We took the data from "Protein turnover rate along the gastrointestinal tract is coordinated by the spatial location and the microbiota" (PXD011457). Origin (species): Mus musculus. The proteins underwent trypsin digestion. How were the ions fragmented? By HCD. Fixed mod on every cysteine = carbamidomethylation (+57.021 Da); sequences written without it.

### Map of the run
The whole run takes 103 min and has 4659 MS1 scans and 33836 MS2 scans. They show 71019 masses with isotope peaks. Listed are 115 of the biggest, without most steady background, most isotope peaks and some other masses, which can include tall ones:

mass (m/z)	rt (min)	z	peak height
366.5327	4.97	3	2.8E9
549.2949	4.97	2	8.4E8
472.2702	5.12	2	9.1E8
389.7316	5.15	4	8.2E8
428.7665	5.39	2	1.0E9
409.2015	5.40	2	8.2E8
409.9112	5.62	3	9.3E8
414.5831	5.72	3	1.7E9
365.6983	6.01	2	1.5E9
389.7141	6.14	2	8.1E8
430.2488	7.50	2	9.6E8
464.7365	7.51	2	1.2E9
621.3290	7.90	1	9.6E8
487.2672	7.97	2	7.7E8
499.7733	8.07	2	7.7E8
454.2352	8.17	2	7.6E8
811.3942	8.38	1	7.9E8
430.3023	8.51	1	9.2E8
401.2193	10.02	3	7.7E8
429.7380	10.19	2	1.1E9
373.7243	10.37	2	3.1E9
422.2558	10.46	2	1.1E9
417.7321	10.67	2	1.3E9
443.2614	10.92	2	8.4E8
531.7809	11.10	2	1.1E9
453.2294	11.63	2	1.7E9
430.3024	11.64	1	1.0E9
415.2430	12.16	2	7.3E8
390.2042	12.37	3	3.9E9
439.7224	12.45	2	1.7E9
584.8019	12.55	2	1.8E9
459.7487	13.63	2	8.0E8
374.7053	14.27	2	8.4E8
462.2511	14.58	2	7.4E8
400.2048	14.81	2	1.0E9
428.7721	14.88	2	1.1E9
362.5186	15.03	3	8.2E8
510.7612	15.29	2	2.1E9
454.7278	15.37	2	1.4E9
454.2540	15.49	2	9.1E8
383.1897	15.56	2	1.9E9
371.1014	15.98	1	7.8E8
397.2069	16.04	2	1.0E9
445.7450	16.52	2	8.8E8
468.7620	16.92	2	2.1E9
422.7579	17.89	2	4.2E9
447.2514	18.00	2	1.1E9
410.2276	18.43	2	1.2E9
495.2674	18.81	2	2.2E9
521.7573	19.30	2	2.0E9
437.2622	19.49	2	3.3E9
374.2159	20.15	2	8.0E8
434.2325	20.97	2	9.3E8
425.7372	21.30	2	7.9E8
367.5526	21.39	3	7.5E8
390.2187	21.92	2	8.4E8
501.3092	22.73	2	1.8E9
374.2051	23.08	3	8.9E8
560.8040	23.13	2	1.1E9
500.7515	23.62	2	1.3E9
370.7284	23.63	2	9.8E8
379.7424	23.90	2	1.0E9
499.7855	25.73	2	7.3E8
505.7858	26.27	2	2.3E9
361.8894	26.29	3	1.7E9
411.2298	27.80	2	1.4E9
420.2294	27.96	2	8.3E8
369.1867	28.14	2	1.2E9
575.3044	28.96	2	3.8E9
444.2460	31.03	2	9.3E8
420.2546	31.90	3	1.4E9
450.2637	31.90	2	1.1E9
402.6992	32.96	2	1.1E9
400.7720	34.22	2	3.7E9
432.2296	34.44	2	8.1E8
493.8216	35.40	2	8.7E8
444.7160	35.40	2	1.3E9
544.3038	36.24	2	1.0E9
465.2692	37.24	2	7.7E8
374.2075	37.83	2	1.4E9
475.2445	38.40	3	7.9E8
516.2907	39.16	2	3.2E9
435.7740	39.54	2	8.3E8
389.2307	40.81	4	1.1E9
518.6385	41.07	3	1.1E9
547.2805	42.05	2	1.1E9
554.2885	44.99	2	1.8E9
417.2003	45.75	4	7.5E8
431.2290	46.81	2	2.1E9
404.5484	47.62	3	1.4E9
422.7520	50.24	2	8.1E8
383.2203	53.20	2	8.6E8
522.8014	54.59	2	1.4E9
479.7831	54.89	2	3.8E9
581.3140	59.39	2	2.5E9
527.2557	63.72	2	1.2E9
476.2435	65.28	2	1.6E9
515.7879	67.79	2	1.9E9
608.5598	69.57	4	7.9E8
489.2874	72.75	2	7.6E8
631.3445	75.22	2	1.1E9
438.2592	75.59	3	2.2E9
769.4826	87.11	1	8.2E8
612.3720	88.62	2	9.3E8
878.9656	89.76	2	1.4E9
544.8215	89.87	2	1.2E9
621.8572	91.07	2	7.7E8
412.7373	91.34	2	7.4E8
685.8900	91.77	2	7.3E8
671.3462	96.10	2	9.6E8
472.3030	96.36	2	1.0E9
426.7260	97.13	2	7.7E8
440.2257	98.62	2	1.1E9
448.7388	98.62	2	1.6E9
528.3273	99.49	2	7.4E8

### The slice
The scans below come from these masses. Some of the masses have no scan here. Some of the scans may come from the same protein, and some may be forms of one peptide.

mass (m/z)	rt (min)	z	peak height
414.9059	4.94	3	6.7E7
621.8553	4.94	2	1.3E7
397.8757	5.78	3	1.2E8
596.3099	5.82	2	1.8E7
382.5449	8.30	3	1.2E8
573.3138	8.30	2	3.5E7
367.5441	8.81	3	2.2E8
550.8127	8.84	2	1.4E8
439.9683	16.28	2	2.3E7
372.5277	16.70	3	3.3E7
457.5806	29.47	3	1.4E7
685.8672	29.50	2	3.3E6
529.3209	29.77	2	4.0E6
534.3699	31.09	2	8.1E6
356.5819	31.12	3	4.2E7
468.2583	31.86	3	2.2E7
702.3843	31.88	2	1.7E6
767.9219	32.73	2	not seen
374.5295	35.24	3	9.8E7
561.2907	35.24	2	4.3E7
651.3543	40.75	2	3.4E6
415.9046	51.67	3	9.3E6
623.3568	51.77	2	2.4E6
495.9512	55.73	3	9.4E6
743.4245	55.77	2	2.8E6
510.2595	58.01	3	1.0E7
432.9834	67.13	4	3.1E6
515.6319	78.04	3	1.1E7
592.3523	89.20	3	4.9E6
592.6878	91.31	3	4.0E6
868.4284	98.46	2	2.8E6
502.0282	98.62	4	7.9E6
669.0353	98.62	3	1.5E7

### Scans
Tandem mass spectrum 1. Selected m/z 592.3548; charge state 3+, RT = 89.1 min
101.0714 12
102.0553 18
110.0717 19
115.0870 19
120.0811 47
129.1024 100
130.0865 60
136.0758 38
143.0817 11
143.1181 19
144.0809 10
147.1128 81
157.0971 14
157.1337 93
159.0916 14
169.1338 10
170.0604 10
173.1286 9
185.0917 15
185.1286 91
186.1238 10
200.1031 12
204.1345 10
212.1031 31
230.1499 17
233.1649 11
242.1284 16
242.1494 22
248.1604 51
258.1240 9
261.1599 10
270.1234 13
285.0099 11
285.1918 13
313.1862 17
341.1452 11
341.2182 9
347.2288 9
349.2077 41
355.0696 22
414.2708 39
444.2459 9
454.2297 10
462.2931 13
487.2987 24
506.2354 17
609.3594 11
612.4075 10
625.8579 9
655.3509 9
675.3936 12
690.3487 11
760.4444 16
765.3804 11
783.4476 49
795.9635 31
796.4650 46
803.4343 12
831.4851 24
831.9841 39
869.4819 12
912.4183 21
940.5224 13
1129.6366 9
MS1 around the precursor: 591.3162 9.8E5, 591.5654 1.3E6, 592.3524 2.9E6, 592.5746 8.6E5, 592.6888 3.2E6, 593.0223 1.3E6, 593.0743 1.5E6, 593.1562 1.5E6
Likeliest peptide: IAAGLVKREDIFLTTK (confidence 99%)
From: Aldo-keto reductase family 1, member C19 (Akr1c19, G3X9Y6)
Peak identities:
- 102.0553: Imm-E
- 115.0870: internal-AA-CO
- 120.0811: Imm-F
- 129.1024: y1-H2O
- 130.0865: y1-NH3
- 143.0817: internal-AA
- 147.1128: y1
- 157.1337: a2
- 185.1286: b2
- 200.1031: internal-AAG
- 230.1499: y2-H2O
- 233.1649: internal-IF-CO
- 242.1494: internal-AGL
- 248.1604: y2
- 261.1599: internal-IF
- 285.1918: a4
- 313.1862: b4
- 341.2182: internal-AGLV
- 349.2077: y3
- 462.2931: y4
- 609.3594: y5
- 625.8579: y10^2+
- 675.3936: y11^2+
- 760.4444: y13^2+
- 795.9635: y14^2+
- 796.4650: y14^2+ iso1
- 831.4851: y15^2+
- 831.9841: y15^2+ iso1

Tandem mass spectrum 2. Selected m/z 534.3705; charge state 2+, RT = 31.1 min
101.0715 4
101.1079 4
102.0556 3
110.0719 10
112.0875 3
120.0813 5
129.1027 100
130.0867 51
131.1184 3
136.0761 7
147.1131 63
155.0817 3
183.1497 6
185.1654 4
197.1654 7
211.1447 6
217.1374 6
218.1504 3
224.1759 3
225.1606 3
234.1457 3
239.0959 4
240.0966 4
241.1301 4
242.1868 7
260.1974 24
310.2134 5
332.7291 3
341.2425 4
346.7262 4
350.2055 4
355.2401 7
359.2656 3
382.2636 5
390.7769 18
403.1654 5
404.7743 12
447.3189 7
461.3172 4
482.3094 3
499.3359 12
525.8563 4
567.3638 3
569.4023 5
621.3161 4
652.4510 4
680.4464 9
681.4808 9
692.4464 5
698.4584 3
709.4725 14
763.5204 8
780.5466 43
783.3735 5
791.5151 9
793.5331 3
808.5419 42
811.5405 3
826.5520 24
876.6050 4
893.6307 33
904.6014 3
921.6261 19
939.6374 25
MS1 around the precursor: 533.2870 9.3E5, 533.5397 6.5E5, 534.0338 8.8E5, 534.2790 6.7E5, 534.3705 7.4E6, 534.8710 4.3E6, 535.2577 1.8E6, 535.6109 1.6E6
Likeliest peptide: KLTRPLVLK (confidence 99%)
From: Copine-3 (Cpne3, Q8BT60)
Peak identities:
- 101.1079: a1
- 112.0875: Imm-R-NH3
- 129.1027: y1-H2O
- 130.0867: y1-NH3
- 147.1131: y1
- 183.1497: internal-PL-CO
- 211.1447: internal-PL
- 224.1759: b2-H2O
- 225.1606: b2-NH3
- 242.1868: b2
- 260.1974: y2
- 310.2134: internal-PLV
- 346.7262: b6-NH3^2+
- 355.2401: b6^2+
- 359.2656: y3
- 404.7743: b7^2+
- 461.3172: b8^2+
- 482.3094: b4-NH3
- 499.3359: b4
- 525.8563: precursor-NH3^2+
- 569.4023: y5
- 681.4808: a6
- 692.4464: b6-NH3
- 709.4725: b6
- 780.5466: a7
- 791.5151: b7-NH3
- 808.5419: b7
- 826.5520: y7
- 893.6307: a8
- 904.6014: b8-NH3
- 921.6261: b8
- 939.6374: y8

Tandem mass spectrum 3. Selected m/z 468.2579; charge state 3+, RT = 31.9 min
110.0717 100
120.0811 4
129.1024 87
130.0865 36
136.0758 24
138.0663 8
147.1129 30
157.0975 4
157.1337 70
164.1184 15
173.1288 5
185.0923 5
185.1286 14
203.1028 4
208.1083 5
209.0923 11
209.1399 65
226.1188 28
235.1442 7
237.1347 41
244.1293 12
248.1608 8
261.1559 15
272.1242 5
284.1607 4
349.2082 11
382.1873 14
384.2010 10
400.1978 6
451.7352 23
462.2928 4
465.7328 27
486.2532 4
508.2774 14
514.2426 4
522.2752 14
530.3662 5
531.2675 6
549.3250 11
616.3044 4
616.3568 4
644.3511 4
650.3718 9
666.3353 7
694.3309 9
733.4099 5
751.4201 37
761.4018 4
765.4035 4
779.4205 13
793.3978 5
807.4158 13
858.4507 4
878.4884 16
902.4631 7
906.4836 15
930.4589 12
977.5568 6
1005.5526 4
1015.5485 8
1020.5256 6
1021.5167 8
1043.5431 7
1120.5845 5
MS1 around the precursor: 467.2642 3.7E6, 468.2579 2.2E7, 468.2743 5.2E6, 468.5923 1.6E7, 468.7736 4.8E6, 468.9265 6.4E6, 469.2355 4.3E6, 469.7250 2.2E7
Likeliest peptide: HVYPRNYIVNK (confidence 99%)
From: Acyl-coenzyme A diphosphatase NUDT19 (Nudt19, P11930)
Peak identities:
- 110.0717: Imm-H
- 129.1024: y1-H2O
- 130.0865: y1-NH3
- 136.0758: Imm-Y
- 147.1129: y1
- 209.1399: a2
- 237.1347: b2
- 244.1293: y2-NH3
- 261.1559: y2
- 382.1873: b3-H2O
- 384.2010: b6^2+
- 400.1978: b3
- 465.7328: b7^2+
- 522.2752: b8^2+
- 531.2675: internal-YPRN
- 644.3511: internal-PRNYI
- 902.4631: a7
- 930.4589: b7
- 1015.5485: a8
- 1043.5431: b8
Further peaks fit a co-eluting peptide: AITTSLTTK/2 at m/z 468.27, with b2 185.1286, y2 248.1608, y3 349.2082, y4 462.2928, y5 549.3250, y6 650.3718, y7 751.4201

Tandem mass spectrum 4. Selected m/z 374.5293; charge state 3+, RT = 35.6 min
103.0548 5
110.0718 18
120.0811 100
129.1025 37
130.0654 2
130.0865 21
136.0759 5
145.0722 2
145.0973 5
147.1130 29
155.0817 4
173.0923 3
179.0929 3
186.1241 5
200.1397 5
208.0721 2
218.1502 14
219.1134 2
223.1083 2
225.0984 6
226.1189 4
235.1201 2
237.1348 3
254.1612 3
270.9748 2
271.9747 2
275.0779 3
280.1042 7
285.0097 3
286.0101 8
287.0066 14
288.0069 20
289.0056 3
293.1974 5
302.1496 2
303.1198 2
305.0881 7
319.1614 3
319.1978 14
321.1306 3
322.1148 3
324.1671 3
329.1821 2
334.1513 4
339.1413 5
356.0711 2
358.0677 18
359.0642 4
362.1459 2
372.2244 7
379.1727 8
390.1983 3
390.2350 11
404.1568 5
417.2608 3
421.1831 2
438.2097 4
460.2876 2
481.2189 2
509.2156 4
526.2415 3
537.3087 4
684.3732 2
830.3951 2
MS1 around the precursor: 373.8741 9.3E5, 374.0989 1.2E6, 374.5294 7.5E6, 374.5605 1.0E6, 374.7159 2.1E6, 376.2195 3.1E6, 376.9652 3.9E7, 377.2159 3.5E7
Likeliest peptide: NSHVFFATAK (confidence 99%)
From: Cadherin-17 (Cdh17, Q9R100)
Peak identities:
- 110.0718: Imm-H
- 120.0811: Imm-F
- 129.1025: y1-H2O
- 130.0865: y1-NH3
- 145.0973: internal-AT-CO
- 147.1130: y1
- 155.0817: internal-AT-H2O
- 173.0923: internal-AT
- 200.1397: y2-H2O
- 218.1502: y2
- 219.1134: internal-FA
- 225.0984: internal-SH
- 237.1348: internal-HV
- 319.1978: y3
- 321.1306: b3-H2O
- 322.1148: b3-NH3
- 324.1671: internal-SHV
- 339.1413: b3
- 372.2244: y4-H2O
- 390.2350: y4
- 421.1831: b4-NH3
- 438.2097: b4
- 537.3087: y5
- 684.3732: y6

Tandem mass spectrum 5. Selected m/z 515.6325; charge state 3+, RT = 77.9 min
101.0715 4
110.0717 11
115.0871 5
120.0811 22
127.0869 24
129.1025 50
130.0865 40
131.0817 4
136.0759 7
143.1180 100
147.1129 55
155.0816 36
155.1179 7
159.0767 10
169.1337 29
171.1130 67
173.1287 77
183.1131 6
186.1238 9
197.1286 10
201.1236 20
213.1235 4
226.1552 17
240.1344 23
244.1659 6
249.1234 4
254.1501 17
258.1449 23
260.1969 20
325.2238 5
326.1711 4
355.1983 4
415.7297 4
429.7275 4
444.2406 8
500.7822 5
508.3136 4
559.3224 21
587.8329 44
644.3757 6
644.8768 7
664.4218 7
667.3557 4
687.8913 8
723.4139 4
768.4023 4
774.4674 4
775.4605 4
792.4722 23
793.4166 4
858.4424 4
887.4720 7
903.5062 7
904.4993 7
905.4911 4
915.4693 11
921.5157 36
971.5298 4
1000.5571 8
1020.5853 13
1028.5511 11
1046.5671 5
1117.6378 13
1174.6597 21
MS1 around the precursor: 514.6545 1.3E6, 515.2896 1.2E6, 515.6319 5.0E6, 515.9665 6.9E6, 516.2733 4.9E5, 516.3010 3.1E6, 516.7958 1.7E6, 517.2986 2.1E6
Likeliest peptide: VASLGPVEQRTFLK (confidence 99%)
From: Protein arginine methyltransferase NDUFAF7, mitochondrial (Ndufaf7, Q9CWG8)
Peak identities:
- 101.0715: Imm-Q
- 120.0811: Imm-F
- 127.0869: internal-GP-CO
- 129.1025: y1-H2O
- 130.0865: y1-NH3
- 131.0817: internal-AS-CO
- 143.1180: a2
- 147.1129: y1
- 155.0816: internal-GP
- 159.0767: internal-AS
- 169.1337: internal-PV-CO
- 171.1130: b2
- 173.1287: internal-SL-CO
- 183.1131: internal-SL-H2O
- 197.1286: internal-PV
- 201.1236: internal-SL
- 240.1344: b3-H2O
- 249.1234: internal-TF
- 254.1501: internal-GPV
- 258.1449: b3
- 260.1969: y2
- 326.1711: internal-PVE
- 355.1983: internal-SLGP
- 508.3136: y4
- 559.3224: y9^2+
- 587.8329: y10^2+
- 644.3757: y11^2+
- 644.8768: y11^2+ iso1
- 687.8913: y12^2+
- 723.4139: y13^2+
- 774.4674: y6-H2O
- 792.4722: y6
- 903.5062: y7-H2O
- 921.5157: y7
- 1020.5853: y8
- 1117.6378: y9
- 1174.6597: y10

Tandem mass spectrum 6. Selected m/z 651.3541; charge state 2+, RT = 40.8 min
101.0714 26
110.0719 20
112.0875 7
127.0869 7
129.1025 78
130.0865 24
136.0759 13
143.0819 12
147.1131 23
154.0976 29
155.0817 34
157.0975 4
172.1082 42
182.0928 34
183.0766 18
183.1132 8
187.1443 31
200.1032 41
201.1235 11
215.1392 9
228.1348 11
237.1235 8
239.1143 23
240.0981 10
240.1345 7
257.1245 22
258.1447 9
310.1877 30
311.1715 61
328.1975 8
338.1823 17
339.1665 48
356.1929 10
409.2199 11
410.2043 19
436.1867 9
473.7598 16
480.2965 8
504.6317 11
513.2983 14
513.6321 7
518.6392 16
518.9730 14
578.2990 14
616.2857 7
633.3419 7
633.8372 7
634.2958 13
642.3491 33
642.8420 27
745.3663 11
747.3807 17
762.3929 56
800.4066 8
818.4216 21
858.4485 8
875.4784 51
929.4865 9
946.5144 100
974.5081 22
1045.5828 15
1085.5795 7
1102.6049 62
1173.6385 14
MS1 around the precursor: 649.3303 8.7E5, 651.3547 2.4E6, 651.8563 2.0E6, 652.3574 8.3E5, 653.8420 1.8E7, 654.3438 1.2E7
Likeliest peptide: QAGVAIGRLCEK (confidence 99%)
From: PHD finger-like domain-containing protein 5A (Phf5a, P83870)
Peak identities:
- 101.0714: a1
- 112.0875: Imm-R-NH3
- 129.1025: y1-H2O
- 130.0865: y1-NH3
- 147.1131: y1
- 157.0975: internal-GV
- 172.1082: a2
- 182.0928: b2-H2O
- 183.0766: b2-NH3
- 200.1032: b2
- 228.1348: internal-AGV
- 239.1143: b3-H2O
- 240.0981: b3-NH3
- 257.1245: b3
- 258.1447: y2-H2O
- 328.1975: a4
- 338.1823: b4-H2O
- 339.1665: b4-NH3
- 356.1929: b4
- 409.2199: b5-H2O
- 410.2043: b5-NH3
- 436.1867: y3
- 473.7598: y8^2+
- 578.2990: b11^2+
- 642.3491: precursor-H2O^2+
- 642.8420: precursor-NH3^2+
- 745.3663: y6-NH3
- 762.3929: y6
- 858.4485: y7-NH3
- 875.4784: y7
- 929.4865: y8-NH3
- 946.5144: y8
- 1045.5828: y9
- 1085.5795: y10-NH3
- 1102.6049: y10
- 1173.6385: y11

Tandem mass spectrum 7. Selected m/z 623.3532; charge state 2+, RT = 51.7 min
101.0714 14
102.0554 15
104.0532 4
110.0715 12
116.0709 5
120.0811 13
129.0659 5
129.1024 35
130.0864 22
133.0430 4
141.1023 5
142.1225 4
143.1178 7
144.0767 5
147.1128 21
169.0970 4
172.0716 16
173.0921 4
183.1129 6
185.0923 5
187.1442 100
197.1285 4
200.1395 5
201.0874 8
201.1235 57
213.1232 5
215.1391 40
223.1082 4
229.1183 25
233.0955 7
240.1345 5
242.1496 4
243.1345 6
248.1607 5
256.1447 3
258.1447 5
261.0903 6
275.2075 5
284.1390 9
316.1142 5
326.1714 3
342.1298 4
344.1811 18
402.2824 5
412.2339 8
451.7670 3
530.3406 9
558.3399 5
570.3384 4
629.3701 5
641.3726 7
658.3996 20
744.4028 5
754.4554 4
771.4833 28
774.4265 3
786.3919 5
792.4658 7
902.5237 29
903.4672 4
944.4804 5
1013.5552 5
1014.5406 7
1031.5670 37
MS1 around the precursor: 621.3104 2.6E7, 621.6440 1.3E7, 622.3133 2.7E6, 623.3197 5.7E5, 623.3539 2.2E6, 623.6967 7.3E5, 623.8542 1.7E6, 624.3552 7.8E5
Likeliest peptide: TLEMLQQRVK (confidence 99%)
From: Golgin subfamily A member 4 (Golga4, Q91VW5)
Peak identities:
- 101.0714: Imm-Q
- 102.0554: Imm-E
- 104.0532: Imm-M
- 129.1024: y1-H2O
- 130.0864: y1-NH3
- 147.1128: y1
- 187.1442: a2
- 197.1285: b2-H2O
- 215.1391: b2
- 233.0955: internal-EM-CO
- 242.1496: internal-LQ
- 243.1345: internal-LE
- 261.0903: internal-EM
- 326.1714: b3-H2O
- 344.1811: b3
- 402.2824: y3
- 451.7670: y7^2+
- 530.3406: y4
- 641.3726: y5-NH3
- 658.3996: y5
- 754.4554: y6-NH3
- 771.4833: y6
- 902.5237: y7
- 1013.5552: y8-H2O
- 1014.5406: y8-NH3
- 1031.5670: y8

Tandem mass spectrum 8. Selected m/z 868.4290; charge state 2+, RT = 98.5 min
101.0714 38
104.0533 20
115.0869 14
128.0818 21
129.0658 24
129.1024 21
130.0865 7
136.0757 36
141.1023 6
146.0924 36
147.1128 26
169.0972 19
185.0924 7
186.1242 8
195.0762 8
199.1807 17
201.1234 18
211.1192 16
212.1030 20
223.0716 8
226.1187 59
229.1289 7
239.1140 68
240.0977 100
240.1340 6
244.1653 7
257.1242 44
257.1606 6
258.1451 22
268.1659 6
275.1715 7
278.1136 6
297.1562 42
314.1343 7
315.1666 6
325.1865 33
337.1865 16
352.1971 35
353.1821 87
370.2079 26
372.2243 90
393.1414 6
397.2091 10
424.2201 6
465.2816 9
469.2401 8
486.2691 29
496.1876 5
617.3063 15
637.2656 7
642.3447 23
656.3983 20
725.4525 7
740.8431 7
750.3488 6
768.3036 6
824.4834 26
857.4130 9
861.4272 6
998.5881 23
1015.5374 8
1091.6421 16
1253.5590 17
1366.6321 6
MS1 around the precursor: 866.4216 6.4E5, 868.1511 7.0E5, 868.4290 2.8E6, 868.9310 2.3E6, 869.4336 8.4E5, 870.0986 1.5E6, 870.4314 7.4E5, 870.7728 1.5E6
Likeliest peptide: QQLLGGYDMLMNPQK (confidence 99%)
From: Protein arginine methyltransferase NDUFAF7, mitochondrial (Ndufaf7, Q9CWG8)
Peak identities:
- 101.0714: a1
- 104.0533: Imm-M
- 129.1024: y1-H2O
- 130.0865: y1-NH3
- 136.0757: Imm-Y
- 147.1128: y1
- 212.1030: internal-NP
- 226.1187: internal-PQ
- 229.1289: a2
- 239.1140: b2-H2O
- 240.0977: b2-NH3
- 257.1242: b2
- 257.1606: y2-H2O
- 258.1451: y2-NH3
- 275.1715: y2
- 278.1136: internal-GGY
- 352.1971: b3-H2O
- 353.1821: b3-NH3
- 370.2079: b3
- 372.2243: y3
- 393.1414: internal-GGYD
- 465.2816: b4-H2O
- 469.2401: y4-NH3
- 486.2691: y4
- 617.3063: y5
- 857.4130: b8-H2O
- 861.4272: y7
- 1253.5590: y11

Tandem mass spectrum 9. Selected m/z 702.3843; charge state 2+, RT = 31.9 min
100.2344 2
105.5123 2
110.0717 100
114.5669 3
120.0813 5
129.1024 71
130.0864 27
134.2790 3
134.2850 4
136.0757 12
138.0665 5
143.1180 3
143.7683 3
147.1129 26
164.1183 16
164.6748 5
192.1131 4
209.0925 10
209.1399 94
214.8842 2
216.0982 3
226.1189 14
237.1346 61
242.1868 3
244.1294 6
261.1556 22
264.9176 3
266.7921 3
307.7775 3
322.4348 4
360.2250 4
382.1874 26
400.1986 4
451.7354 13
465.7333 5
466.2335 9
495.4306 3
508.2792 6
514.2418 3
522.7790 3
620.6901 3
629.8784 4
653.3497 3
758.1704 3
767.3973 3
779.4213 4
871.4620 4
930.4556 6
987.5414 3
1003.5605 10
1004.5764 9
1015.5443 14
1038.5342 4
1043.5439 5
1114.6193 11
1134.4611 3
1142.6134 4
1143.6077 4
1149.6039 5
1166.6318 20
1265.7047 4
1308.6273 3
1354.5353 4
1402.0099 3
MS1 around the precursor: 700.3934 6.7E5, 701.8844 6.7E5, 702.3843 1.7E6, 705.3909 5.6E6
Likeliest peptide: HVYPRNYIVNK with an M+1 precursor (confidence 99%)
From: Acyl-coenzyme A diphosphatase NUDT19 (Nudt19, P11930)
Peak identities:
- 110.0717: Imm-H
- 129.1024: y1-H2O
- 130.0864: y1-NH3
- 136.0757: Imm-Y
- 147.1129: y1
- 209.1399: a2
- 237.1346: b2
- 244.1294: y2-NH3
- 261.1556: y2
- 360.2250: y3
- 382.1874: b3-H2O
- 400.1986: b3
- 465.7333: b7^2+
- 466.2335: b7^2+ iso1
- 653.3497: b5
- 767.3973: b6
- 930.4556: b7
- 1003.5605: y8
- 1015.5443: a8
- 1043.5439: b8
- 1114.6193: a9
- 1142.6134: b9
- 1143.6077: b9 iso1
- 1149.6039: y9-NH3
- 1166.6318: y9
- 1265.7047: y10

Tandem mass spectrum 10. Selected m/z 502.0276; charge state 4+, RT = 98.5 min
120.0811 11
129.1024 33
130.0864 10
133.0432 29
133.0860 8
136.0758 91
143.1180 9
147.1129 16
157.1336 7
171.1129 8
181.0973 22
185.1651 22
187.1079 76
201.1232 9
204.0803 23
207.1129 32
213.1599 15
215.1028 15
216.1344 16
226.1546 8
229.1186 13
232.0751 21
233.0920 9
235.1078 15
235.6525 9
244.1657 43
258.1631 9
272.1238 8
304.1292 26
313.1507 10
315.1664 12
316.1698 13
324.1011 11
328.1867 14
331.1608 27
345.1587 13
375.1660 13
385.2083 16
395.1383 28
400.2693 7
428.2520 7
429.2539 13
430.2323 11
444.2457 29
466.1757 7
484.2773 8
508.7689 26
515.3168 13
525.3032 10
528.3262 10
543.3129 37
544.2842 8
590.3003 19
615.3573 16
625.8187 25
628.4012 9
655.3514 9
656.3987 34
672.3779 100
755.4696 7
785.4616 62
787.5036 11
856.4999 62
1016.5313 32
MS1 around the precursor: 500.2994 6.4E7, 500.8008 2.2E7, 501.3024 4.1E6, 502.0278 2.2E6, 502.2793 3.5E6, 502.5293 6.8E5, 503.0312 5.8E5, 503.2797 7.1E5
Likeliest peptide: SKDIVLVAYCALGSQRPK (confidence 99%)
From: Aldo-keto reductase family 1, member C19 (Akr1c19, G3X9Y6)
Peak identities:
- 129.1024: y1-H2O
- 130.0864: y1-NH3
- 133.0432: Imm-C(cam)
- 136.0758: Imm-Y
- 143.1180: internal-VA-CO
- 147.1129: y1
- 171.1129: internal-VA
- 185.1651: internal-IV-CO
- 201.1232: internal-DI-CO
- 204.0803: internal-CA-CO
- 207.1129: internal-AY-CO
- 213.1599: internal-IV
- 216.1344: b2
- 226.1546: y2-H2O
- 229.1186: internal-DI
- 232.0751: internal-CA
- 235.1078: internal-AY
- 244.1657: y2
- 313.1507: b3-H2O
- 324.1011: internal-YC
- 328.1867: internal-DIV
- 331.1608: b3
- 345.1587: internal-CAL
- 395.1383: internal-AYC
- 400.2693: y3
- 444.2457: b4
- 466.1757: internal-AYCA
- 508.7689: y9^2+
- 515.3168: a5
- 525.3032: b5-H2O
- 528.3262: y4
- 543.3129: b5
- 590.3003: y10^2+
- 615.3573: y5
- 625.8187: y11^2+
- 628.4012: a6
- 655.3514: y6-NH3
- 656.3987: b6
- 672.3779: y6
- 755.4696: b7
- 785.4616: y7
- 856.4999: y8
- 1016.5313: y9

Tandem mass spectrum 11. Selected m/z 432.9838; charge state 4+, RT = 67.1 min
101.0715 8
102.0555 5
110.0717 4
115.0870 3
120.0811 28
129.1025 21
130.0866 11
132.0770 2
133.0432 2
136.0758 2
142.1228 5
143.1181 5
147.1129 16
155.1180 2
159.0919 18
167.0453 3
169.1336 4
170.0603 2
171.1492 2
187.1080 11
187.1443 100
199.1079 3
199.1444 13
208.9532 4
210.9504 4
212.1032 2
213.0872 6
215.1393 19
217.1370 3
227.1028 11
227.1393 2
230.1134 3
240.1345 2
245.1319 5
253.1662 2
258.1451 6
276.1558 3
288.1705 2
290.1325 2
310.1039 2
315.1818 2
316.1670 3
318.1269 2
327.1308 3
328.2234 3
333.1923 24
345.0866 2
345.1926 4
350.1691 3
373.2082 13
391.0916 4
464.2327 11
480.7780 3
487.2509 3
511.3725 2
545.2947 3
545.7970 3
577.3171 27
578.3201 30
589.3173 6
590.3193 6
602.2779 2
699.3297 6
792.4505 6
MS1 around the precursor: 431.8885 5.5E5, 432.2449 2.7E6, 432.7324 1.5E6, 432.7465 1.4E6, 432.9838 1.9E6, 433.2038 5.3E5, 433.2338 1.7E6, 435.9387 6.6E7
Likeliest peptide: NQELRIKFPDNPEK with an M+1 precursor (confidence 90%)
From: Beta-catenin-like protein 1 (Ctnnbl1, Q9CWL8)
Peak identities:
- 101.0715: Imm-Q
- 102.0555: Imm-E
- 120.0811: Imm-F
- 129.1025: y1-H2O
- 130.0866: y1-NH3
- 147.1129: y1
- 187.1080: y3^2+
- 258.1451: y2-H2O
- 276.1558: y2
- 350.1691: y6^2+
- 373.2082: y3
- 487.2509: y4
- 602.2779: y5
- 699.3297: y6

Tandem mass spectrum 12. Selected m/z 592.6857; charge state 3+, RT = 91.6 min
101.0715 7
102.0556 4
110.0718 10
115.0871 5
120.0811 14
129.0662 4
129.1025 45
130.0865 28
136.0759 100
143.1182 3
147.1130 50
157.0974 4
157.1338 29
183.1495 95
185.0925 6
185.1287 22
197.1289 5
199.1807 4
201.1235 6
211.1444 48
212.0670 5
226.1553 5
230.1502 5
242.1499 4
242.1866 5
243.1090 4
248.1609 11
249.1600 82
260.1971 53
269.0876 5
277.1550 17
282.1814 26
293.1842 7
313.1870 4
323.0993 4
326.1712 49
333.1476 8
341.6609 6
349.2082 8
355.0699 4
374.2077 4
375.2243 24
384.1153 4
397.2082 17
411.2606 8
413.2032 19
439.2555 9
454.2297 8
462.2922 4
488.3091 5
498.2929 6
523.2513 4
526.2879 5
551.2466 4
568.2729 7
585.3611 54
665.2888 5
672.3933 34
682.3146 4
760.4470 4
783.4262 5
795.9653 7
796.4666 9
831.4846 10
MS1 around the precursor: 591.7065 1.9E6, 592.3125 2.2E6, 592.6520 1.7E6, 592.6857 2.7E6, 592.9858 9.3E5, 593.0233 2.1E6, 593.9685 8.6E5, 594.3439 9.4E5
Likeliest peptide: IAAGLVKREDIFLTTK with an M+1 precursor (confidence 99%)
From: Aldo-keto reductase family 1, member C19 (Akr1c19, G3X9Y6)
Peak identities:
- 102.0556: Imm-E
- 120.0811: Imm-F
- 129.1025: y1-H2O
- 130.0865: y1-NH3
- 147.1130: y1
- 157.1338: a2
- 185.1287: b2
- 230.1502: y2-H2O
- 248.1609: y2
- 313.1870: b4
- 349.2082: y3
- 462.2922: y4
- 760.4470: y13^2+
- 795.9653: y14^2+
- 796.4666: y14^2+ iso1
- 831.4846: y15^2+

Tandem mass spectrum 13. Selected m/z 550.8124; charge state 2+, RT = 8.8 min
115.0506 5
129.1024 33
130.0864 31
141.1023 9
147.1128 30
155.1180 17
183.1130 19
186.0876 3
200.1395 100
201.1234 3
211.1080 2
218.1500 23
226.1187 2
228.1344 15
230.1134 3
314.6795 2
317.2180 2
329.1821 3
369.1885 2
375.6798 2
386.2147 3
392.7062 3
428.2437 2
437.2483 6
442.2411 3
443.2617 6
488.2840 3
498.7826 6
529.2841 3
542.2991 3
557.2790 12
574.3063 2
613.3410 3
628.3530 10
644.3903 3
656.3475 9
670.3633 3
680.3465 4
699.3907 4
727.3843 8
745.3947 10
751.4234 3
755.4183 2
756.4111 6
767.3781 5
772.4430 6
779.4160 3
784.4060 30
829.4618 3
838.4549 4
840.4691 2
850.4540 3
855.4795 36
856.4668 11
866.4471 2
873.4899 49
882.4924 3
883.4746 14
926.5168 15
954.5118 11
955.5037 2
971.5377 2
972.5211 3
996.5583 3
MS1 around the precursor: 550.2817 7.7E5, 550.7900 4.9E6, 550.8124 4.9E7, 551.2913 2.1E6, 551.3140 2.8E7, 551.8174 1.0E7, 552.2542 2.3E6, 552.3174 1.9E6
Likeliest peptide: NITQRGNVAK (confidence 99%)
From: Stress-associated endoplasmic reticulum protein 1 (Serp1, Q9Z1W5) (or a close relative)
Peak identities:
- 129.1024: y1-H2O
- 130.0864: y1-NH3
- 147.1128: y1
- 200.1395: a2
- 201.1234: y2-NH3
- 211.1080: b2-NH3
- 218.1500: y2
- 228.1344: b2
- 230.1134: internal-TQ
- 317.2180: y3
- 329.1821: b3
- 386.2147: internal-TQR
- 392.7062: b7^2+
- 428.2437: y8-H2O^2+
- 437.2483: y8^2+
- 442.2411: b8^2+
- 488.2840: y5
- 542.2991: precursor-NH3^2+
- 613.3410: b5
- 644.3903: y6
- 670.3633: b6
- 755.4183: y7-NH3
- 756.4111: a7
- 767.3781: b7-NH3
- 772.4430: y7
- 784.4060: b7
- 855.4795: y8-H2O
- 856.4668: y8-NH3
- 866.4471: b8-NH3
- 873.4899: y8
- 883.4746: b8
- 926.5168: a9
- 954.5118: b9

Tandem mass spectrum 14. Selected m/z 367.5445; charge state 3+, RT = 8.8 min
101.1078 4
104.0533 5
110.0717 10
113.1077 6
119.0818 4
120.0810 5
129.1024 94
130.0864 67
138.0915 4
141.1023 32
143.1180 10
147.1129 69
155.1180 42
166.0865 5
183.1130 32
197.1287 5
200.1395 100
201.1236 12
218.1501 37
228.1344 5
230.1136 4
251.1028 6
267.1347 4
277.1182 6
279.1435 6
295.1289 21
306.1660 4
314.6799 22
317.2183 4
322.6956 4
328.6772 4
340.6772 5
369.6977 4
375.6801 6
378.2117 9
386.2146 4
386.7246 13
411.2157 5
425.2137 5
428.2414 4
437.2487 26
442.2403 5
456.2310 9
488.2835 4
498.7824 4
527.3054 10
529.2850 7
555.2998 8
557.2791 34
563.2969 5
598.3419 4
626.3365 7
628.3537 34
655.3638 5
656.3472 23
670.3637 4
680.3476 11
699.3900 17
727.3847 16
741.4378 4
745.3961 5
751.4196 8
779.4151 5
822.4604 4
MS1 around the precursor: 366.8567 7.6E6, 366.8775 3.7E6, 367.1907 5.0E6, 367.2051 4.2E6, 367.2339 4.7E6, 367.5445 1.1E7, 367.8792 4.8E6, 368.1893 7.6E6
Same neutral mass as scan 13, at another charge and at about the same time. The peaks in common include that scan's b2, b6, b8^2+, y1, y2, y3, y5 and y8^2+.
Likeliest peptide: NITQRGNVAK (confidence 99%)
From: Stress-associated endoplasmic reticulum protein 1 (Serp1, Q9Z1W5) (or a close relative)
Peak identities:
- 101.1078: Imm-K
- 129.1024: y1-H2O
- 130.0864: y1-NH3
- 147.1129: y1
- 200.1395: a2
- 201.1236: y2-NH3
- 218.1501: y2
- 228.1344: b2
- 317.2183: y3
- 322.6956: y6^2+
- 378.2117: y7-NH3^2+
- 386.2146: internal-TQR
- 386.7246: y7^2+
- 428.2414: y8-H2O^2+
- 437.2487: y8^2+
- 442.2403: b8^2+
- 456.2310: internal-QRGN
- 488.2835: y5
- 670.3637: b6

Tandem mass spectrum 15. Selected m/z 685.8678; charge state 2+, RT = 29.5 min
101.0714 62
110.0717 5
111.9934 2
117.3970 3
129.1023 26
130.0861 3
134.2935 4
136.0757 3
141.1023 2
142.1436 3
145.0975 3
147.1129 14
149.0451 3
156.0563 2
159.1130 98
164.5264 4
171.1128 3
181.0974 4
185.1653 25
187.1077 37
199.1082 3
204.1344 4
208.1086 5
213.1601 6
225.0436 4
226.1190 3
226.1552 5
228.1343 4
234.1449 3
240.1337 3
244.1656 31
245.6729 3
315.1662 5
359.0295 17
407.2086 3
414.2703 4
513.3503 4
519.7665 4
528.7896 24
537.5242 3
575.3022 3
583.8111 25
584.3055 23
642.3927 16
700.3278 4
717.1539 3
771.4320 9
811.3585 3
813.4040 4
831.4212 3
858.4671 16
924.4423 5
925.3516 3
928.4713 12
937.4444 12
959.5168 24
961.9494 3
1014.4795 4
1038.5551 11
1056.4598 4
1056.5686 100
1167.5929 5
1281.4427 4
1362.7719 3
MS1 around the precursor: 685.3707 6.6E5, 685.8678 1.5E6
Likeliest peptide: SVQPTSEERIPK (confidence 99%)
From: Septin-9 (Septin9, Q80UG5)
Peak identities:
- 101.0714: Imm-Q
- 129.1023: y1-H2O
- 130.0861: y1-NH3
- 147.1129: y1
- 159.1130: a2
- 171.1128: internal-PT-CO
- 181.0974: internal-PT-H2O
- 187.1077: b2
- 199.1082: internal-PT
- 226.1190: internal-QP
- 226.1552: y2-H2O
- 228.1343: internal-VQ
- 244.1656: y2
- 315.1662: b3
- 513.3503: y4
- 528.7896: y9^2+
- 583.8111: y10-H2O^2+
- 584.3055: y10-NH3^2+
- 642.3927: y5
- 700.3278: internal-PTSEER
- 771.4320: y6
- 858.4671: y7
- 959.5168: y8
- 1014.4795: b9
- 1038.5551: y9-H2O
- 1056.5686: y9
- 1167.5929: y10-NH3

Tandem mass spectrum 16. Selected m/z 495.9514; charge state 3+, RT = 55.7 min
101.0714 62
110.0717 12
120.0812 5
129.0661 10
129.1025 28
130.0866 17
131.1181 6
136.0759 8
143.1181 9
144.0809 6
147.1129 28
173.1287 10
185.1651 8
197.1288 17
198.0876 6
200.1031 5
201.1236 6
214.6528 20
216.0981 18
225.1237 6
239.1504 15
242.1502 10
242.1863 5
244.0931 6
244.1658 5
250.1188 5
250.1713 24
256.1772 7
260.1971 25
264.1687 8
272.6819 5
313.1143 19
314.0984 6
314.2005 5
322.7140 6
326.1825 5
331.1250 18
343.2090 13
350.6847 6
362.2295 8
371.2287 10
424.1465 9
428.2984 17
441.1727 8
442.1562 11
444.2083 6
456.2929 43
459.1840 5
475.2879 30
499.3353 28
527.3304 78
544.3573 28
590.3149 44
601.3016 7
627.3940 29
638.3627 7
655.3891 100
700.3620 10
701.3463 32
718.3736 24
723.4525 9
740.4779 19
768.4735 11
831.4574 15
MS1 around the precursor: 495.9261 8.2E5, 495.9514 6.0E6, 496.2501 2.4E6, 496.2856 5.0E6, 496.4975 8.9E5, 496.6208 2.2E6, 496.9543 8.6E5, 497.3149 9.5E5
Likeliest peptide: VRSLAQLQDSQLK (confidence 99%)
From: Golgin subfamily A member 4 (Golga4, Q91VW5)
Peak identities:
- 101.0714: Imm-Q
- 129.1025: y1-H2O
- 130.0866: y1-NH3
- 147.1129: y1
- 173.1287: internal-SL-CO
- 198.0876: internal-SQ-H2O
- 200.1031: internal-AQ
- 201.1236: internal-SL
- 216.0981: internal-SQ
- 239.1504: b2-NH3
- 242.1502: internal-QL
- 242.1863: y2-H2O
- 244.0931: internal-QD
- 256.1772: b2
- 260.1971: y2
- 264.1687: b5^2+
- 313.1143: internal-QDS-H2O
- 326.1825: b3-NH3
- 331.1250: internal-QDS
- 343.2090: b3
- 350.6847: y6-H2O^2+
- 371.2287: y3-NH3
- 428.2984: a4
- 444.2083: internal-LQDS
- 456.2929: b4
- 459.1840: internal-QDSQ
- 475.2879: y4
- 499.3353: a5
- 527.3304: b5
- 590.3149: y5
- 627.3940: a6
- 638.3627: b6-NH3
- 655.3891: b6
- 700.3620: y6-H2O
- 701.3463: y6-NH3
- 718.3736: y6
- 740.4779: a7
- 768.4735: b7
- 831.4574: y7

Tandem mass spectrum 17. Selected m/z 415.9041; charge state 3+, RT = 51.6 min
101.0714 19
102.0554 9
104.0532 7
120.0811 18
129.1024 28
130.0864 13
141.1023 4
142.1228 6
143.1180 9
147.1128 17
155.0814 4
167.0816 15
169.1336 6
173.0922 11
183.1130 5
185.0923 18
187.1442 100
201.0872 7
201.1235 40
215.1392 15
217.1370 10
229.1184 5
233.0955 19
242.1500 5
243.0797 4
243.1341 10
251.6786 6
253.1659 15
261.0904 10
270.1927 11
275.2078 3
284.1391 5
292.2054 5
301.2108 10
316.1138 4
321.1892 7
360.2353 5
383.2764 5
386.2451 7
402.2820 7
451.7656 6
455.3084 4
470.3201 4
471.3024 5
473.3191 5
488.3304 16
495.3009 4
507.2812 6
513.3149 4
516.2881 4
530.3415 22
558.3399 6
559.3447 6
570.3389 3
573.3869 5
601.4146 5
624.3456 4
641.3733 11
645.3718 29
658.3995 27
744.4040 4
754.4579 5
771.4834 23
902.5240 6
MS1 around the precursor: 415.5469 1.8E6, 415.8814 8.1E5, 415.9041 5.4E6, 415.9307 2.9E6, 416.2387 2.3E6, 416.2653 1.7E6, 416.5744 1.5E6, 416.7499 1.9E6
The same neutral mass as scan 7, in a different charge state and at about the same time. Shared peaks include scan 7's b2, y1, y3, y4, y5, y6, y7 and y7^2+.
Likeliest peptide: TLEMLQQRVK (confidence 99%)
From: Golgin subfamily A member 4 (Golga4, Q91VW5)
Peak identities:
- 101.0714: Imm-Q
- 102.0554: Imm-E
- 104.0532: Imm-M
- 129.1024: y1-H2O
- 130.0864: y1-NH3
- 147.1128: y1
- 187.1442: a2
- 215.1392: b2
- 321.1892: y5-NH3^2+
- 386.2451: y6^2+
- 402.2820: y3
- 451.7656: y7^2+
- 507.2812: y8-H2O^2+
- 513.3149: y4-NH3
- 516.2881: y8^2+
- 530.3415: y4
- 641.3733: y5-NH3
- 658.3995: y5
- 754.4579: y6-NH3
- 771.4834: y6
- 902.5240: y7

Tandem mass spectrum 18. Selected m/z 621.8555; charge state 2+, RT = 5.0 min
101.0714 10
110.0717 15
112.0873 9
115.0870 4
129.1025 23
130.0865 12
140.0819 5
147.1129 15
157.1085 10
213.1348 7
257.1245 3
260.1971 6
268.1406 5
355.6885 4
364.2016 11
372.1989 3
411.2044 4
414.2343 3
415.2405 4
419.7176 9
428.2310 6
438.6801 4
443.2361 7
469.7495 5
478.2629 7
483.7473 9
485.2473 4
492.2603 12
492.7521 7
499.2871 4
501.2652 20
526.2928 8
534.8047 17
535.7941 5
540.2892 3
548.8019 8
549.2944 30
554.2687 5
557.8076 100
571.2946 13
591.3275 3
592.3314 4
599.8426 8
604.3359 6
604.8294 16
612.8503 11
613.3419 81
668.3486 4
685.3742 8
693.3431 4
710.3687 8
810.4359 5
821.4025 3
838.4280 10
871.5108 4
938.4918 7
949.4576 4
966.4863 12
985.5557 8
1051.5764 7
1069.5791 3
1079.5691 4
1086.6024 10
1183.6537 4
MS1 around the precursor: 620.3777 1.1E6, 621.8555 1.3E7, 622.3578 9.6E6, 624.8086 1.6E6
Likeliest peptide: RTNAQRQQIK (confidence 99%)
From: Annexin A1 (Anxa1, P10107)
Peak identities:
- 101.0714: Imm-Q
- 112.0873: Imm-R-NH3
- 129.1025: y1-H2O
- 130.0865: y1-NH3
- 147.1129: y1
- 257.1245: internal-QQ
- 260.1971: y2
- 355.6885: b6-NH3^2+
- 364.2016: b6^2+
- 372.1989: b3
- 415.2405: a4
- 419.7176: b7-NH3^2+
- 428.2310: b7^2+
- 443.2361: b4
- 483.7473: b8-NH3^2+
- 492.2603: b8^2+
- 499.2871: y4-NH3
- 534.8047: y9-H2O^2+
- 540.2892: b9-NH3^2+
- 548.8019: b9^2+
- 554.2687: b5-NH3
- 571.2946: b5
- 612.8503: precursor-H2O^2+
- 613.3419: precursor-NH3^2+
- 710.3687: b6-NH3
- 838.4280: b7-NH3
- 871.5108: y7
- 966.4863: b8-NH3
- 985.5557: y8
- 1069.5791: y9-NH3
- 1079.5691: b9-NH3
- 1086.6024: y9

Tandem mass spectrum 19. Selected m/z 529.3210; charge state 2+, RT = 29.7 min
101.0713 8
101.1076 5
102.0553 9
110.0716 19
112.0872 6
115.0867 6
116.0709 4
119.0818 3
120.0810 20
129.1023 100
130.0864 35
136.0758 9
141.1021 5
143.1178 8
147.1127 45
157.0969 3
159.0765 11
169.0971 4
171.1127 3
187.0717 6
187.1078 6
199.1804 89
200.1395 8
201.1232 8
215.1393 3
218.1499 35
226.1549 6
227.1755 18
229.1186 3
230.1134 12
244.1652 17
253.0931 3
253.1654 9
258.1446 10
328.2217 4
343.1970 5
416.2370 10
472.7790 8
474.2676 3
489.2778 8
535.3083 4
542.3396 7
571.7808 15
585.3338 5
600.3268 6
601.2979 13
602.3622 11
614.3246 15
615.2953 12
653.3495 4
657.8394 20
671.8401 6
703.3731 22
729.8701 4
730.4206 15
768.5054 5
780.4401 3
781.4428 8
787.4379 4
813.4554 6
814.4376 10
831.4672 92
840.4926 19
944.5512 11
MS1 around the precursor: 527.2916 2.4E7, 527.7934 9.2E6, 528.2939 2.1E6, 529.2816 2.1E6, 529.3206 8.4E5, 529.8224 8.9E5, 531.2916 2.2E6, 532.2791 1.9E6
Likeliest peptide: LITQLRDAK (confidence 99%)
From: Golgin subfamily A member 4 (Golga4, Q91VW5)
Peak identities:
- 101.0713: Imm-Q
- 101.1076: Imm-K
- 112.0872: Imm-R-NH3
- 129.1023: y1-H2O
- 130.0864: y1-NH3
- 147.1127: y1
- 159.0765: internal-DA-CO
- 187.0717: internal-DA
- 199.1804: a2
- 200.1395: y2-H2O
- 201.1232: y2-NH3
- 215.1393: internal-IT
- 218.1499: y2
- 227.1755: b2
- 230.1134: internal-TQ
- 328.2217: b3
- 343.1970: internal-ITQ
- 416.2370: y7^2+
- 472.7790: y8^2+
- 489.2778: y4
- 585.3338: y5-NH3
- 602.3622: y5
- 730.4206: y6
- 813.4554: y7-H2O
- 814.4376: y7-NH3
- 831.4672: y7
- 840.4926: b7
- 944.5512: y8

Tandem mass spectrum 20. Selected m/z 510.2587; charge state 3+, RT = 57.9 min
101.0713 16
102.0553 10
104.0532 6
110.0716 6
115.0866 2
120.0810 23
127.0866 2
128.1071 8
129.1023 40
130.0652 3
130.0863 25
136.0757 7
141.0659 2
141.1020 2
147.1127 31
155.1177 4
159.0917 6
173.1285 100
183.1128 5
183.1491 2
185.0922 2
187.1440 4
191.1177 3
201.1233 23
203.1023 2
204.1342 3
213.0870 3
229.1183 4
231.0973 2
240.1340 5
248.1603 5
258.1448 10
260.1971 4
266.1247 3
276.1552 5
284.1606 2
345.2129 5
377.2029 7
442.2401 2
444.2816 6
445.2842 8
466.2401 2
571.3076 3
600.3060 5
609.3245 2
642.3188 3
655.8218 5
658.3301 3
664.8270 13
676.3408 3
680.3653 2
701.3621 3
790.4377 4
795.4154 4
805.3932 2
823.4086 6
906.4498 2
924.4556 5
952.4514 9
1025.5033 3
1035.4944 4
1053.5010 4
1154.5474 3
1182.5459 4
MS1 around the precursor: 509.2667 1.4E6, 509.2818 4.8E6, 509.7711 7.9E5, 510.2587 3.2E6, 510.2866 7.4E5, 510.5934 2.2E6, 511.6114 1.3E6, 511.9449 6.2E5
Likeliest peptide: TVEVGRAYFETEK (confidence 90%)
From: Eukaryotic peptide chain release factor GTP-binding subunit ERF3A (Gspt1, Q8R050) (or a close relative)
Peak identities:
- 102.0553: Imm-E
- 120.0810: Imm-F
- 129.1023: y1-H2O
- 130.0863: y1-NH3
- 136.0757: Imm-Y
- 147.1127: y1
- 173.1285: a2
- 183.1128: b2-H2O
- 201.1233: b2
- 203.1023: internal-ET-CO
- 213.0870: internal-ET-H2O
- 229.1183: internal-VE
- 231.0973: internal-ET
- 258.1448: y2-H2O
- 276.1552: y2
- 377.2029: y3
- 442.2401: internal-EVGR
- 600.3060: y10^2+
- 655.8218: y11-H2O^2+
- 664.8270: y11^2+
- 1025.5033: y8-H2O

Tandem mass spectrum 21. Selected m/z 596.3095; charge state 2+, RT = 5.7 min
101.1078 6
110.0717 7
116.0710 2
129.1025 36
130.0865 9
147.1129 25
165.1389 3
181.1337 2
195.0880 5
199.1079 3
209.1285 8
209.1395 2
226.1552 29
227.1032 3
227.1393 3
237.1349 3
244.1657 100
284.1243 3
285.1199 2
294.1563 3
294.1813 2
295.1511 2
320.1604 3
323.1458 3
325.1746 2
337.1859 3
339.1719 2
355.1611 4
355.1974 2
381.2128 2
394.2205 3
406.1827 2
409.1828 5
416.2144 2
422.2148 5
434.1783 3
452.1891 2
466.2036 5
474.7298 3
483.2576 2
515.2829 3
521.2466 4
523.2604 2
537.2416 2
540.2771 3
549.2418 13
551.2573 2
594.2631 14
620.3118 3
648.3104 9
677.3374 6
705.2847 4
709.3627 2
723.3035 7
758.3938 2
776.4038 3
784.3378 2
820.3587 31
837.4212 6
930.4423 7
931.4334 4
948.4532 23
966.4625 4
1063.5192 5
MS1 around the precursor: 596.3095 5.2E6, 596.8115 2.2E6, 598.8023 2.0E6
Likeliest peptide: KPEGAGHVGDPK (confidence 99%)
From: RIKEN cDNA 2200002D01 gene (2200002D01Rik, Q9D809)
Peak identities:
- 101.1078: a1
- 110.0717: Imm-H
- 129.1025: y1-H2O
- 130.0865: y1-NH3
- 147.1129: y1
- 195.0880: internal-GH
- 199.1079: internal-PE-CO
- 209.1285: b2-NH3
- 209.1395: internal-HV-CO
- 226.1552: b2
- 227.1032: internal-PE
- 227.1393: y2-NH3
- 237.1349: internal-HV
- 244.1657: y2
- 284.1243: internal-PEG
- 294.1563: internal-GHV
- 323.1458: internal-GAGH
- 337.1859: b3-H2O
- 339.1719: b7^2+
- 355.1611: internal-PEGA
- 355.1974: b3
- 409.1828: internal-HVGD
- 416.2144: y4
- 474.7298: b10^2+
- 483.2576: b5
- 515.2829: y5
- 523.2604: b11^2+
- 540.2771: b6
- 549.2418: internal-PEGAGH
- 677.3374: b7
- 709.3627: y7
- 758.3938: b8-H2O
- 776.4038: b8
- 837.4212: y9
- 930.4423: b10-H2O
- 931.4334: b10-NH3
- 948.4532: b10
- 966.4625: y10
- 1063.5192: y11

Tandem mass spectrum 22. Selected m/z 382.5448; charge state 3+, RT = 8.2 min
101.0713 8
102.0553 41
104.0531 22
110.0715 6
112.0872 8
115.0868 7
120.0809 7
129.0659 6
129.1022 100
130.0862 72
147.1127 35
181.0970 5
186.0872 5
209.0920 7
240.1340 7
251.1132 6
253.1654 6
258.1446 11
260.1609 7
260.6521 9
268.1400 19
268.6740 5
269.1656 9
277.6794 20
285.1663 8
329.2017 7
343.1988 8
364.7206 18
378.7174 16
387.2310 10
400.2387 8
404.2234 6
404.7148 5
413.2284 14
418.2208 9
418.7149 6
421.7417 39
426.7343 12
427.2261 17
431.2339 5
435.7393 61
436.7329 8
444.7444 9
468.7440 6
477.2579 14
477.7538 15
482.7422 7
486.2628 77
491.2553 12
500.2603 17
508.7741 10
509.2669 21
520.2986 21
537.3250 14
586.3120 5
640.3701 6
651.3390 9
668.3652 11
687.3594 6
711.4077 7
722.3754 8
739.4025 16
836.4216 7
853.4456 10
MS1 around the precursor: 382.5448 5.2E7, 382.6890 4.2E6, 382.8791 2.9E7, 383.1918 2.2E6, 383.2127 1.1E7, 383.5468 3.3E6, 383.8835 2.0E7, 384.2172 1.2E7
Likeliest peptide: QRIRMANEK (confidence 99%)
From: Stress-associated endoplasmic reticulum protein 1 (Serp1, Q9Z1W5) (or a close relative)
Peak identities:
- 101.0713: a1
- 102.0553: Imm-E
- 104.0531: Imm-M
- 112.0872: Imm-R-NH3
- 129.1022: y1-H2O
- 130.0862: y1-NH3
- 147.1127: y1
- 186.0872: internal-AN
- 258.1446: y2-H2O
- 268.1400: b2-NH3
- 268.6740: b4-H2O^2+
- 269.1656: b4-NH3^2+
- 277.6794: b4^2+
- 285.1663: b2
- 343.1988: b5^2+
- 378.7174: b6^2+
- 426.7343: b7-H2O^2+
- 427.2261: b7-NH3^2+
- 431.2339: y7^2+
- 435.7393: b7^2+
- 491.2553: b8-H2O^2+
- 500.2603: b8^2+
- 537.3250: b4-NH3
- 668.3652: b5-NH3
- 739.4025: b6-NH3
- 853.4456: b7-NH3

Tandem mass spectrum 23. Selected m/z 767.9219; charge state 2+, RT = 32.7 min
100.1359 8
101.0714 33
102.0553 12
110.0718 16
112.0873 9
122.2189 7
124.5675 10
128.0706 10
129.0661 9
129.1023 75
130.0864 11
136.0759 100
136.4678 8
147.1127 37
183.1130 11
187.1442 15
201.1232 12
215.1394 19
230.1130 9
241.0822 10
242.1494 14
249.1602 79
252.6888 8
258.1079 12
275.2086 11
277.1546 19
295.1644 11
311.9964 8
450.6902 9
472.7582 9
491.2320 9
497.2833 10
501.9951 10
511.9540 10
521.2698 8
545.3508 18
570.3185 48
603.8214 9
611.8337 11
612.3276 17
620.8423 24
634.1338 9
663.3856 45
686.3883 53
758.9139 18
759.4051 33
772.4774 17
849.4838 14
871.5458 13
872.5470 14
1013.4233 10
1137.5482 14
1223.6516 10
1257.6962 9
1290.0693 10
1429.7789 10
Likeliest peptide: YLQEEVNINRKK with an M+1 precursor (confidence 98%)
From: Septin-9 (Septin9, Q80UG5)
Peak identities:
- 101.0714: Imm-Q
- 102.0553: Imm-E
- 112.0873: Imm-R-NH3
- 129.1023: y1-H2O
- 130.0864: y1-NH3
- 136.0759: Imm-Y
- 147.1127: y1
- 249.1602: a2
- 275.2086: y2
- 277.1546: b2
- 545.3508: y4
- 758.9139: precursor-NH3^2+
- 772.4774: y6
- 871.5458: y7
- 872.5470: y7 iso1
- 1257.6962: y10

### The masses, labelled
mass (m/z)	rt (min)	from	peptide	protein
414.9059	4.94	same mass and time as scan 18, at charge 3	RTNAQRQQIK	Anxa1
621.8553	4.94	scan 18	RTNAQRQQIK	Anxa1
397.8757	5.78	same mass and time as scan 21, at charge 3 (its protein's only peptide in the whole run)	KPEGAGHVGDPK	RIKEN cDNA 2200002D01 gene (Q9D809) (rests on one peptide)
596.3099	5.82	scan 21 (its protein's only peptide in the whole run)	KPEGAGHVGDPK	RIKEN cDNA 2200002D01 gene (Q9D809) (rests on one peptide)
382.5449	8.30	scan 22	QRIRMANEK	Serp1 (or a close relative)
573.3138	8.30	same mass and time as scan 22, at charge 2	QRIRMANEK	Serp1 (or a close relative)
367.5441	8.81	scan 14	NITQRGNVAK	Serp1 (or a close relative)
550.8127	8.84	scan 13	NITQRGNVAK	Serp1 (or a close relative)
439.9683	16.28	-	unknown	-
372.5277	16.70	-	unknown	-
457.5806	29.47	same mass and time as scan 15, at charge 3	SVQPTSEERIPK	Septin9
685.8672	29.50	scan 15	SVQPTSEERIPK	Septin9
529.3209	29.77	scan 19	LITQLRDAK	Golga4
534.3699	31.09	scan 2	KLTRPLVLK	Cpne3
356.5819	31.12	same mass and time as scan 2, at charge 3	KLTRPLVLK	Cpne3
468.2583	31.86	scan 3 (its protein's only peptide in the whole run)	HVYPRNYIVNK	Nudt19 (rests on one peptide)
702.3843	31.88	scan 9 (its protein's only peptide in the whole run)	HVYPRNYIVNK with an M+1 precursor	Nudt19 (rests on one peptide)
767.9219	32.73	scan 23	YLQEEVNINRKK with an M+1 precursor	Septin9
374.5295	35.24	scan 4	NSHVFFATAK	Cdh17
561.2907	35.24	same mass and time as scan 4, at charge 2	NSHVFFATAK	Cdh17
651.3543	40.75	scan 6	QAGVAIGRLCEK	Phf5a
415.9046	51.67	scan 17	TLEMLQQRVK	Golga4
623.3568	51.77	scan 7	TLEMLQQRVK	Golga4
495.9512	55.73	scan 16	VRSLAQLQDSQLK	Golga4
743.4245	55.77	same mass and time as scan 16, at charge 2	VRSLAQLQDSQLK	Golga4
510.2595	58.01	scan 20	TVEVGRAYFETEK	Gspt1 (or a close relative)
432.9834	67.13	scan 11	NQELRIKFPDNPEK with an M+1 precursor	Ctnnbl1
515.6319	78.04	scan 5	VASLGPVEQRTFLK	Ndufaf7
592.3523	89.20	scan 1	IAAGLVKREDIFLTTK	Akr1c19
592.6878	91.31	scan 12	IAAGLVKREDIFLTTK with an M+1 precursor	Akr1c19
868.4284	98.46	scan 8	QQLLGGYDMLMNPQK	Ndufaf7
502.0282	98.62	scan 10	SKDIVLVAYCALGSQRPK	Akr1c19
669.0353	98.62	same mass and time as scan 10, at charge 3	SKDIVLVAYCALGSQRPK	Akr1c19

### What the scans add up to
- Scans 1, 10 and 12: 2 peptides of Aldo-keto reductase family 1, member C19 (Akr1c19, G3X9Y6). These scans cover residues 69-84 and 208-225 of its 323 residues.
- Scans 5 and 8: 2 peptides of Protein arginine methyltransferase NDUFAF7, mitochondrial (Ndufaf7, Q9CWG8). These scans cover residues 343-356 and 378-392 of its 436 residues.
- Scans 7, 16, 17 and 19: 3 peptides of Golgin subfamily A member 4 (Golga4, Q91VW5). These scans cover residues 300-309, 364-372 and 897-909 of its 2238 residues.
- Scans 13, 14 and 22: 2 peptides of Stress-associated endoplasmic reticulum protein 1 (Serp1, Q9Z1W5). These scans cover residues 5-13 and 17-26 of its 66 residues. Each could also come from a close relative.
- Scans 15 and 23: 2 peptides of Septin-9 (Septin9, Q80UG5). These scans cover residues 325-336 and 388-399 of its 583 residues.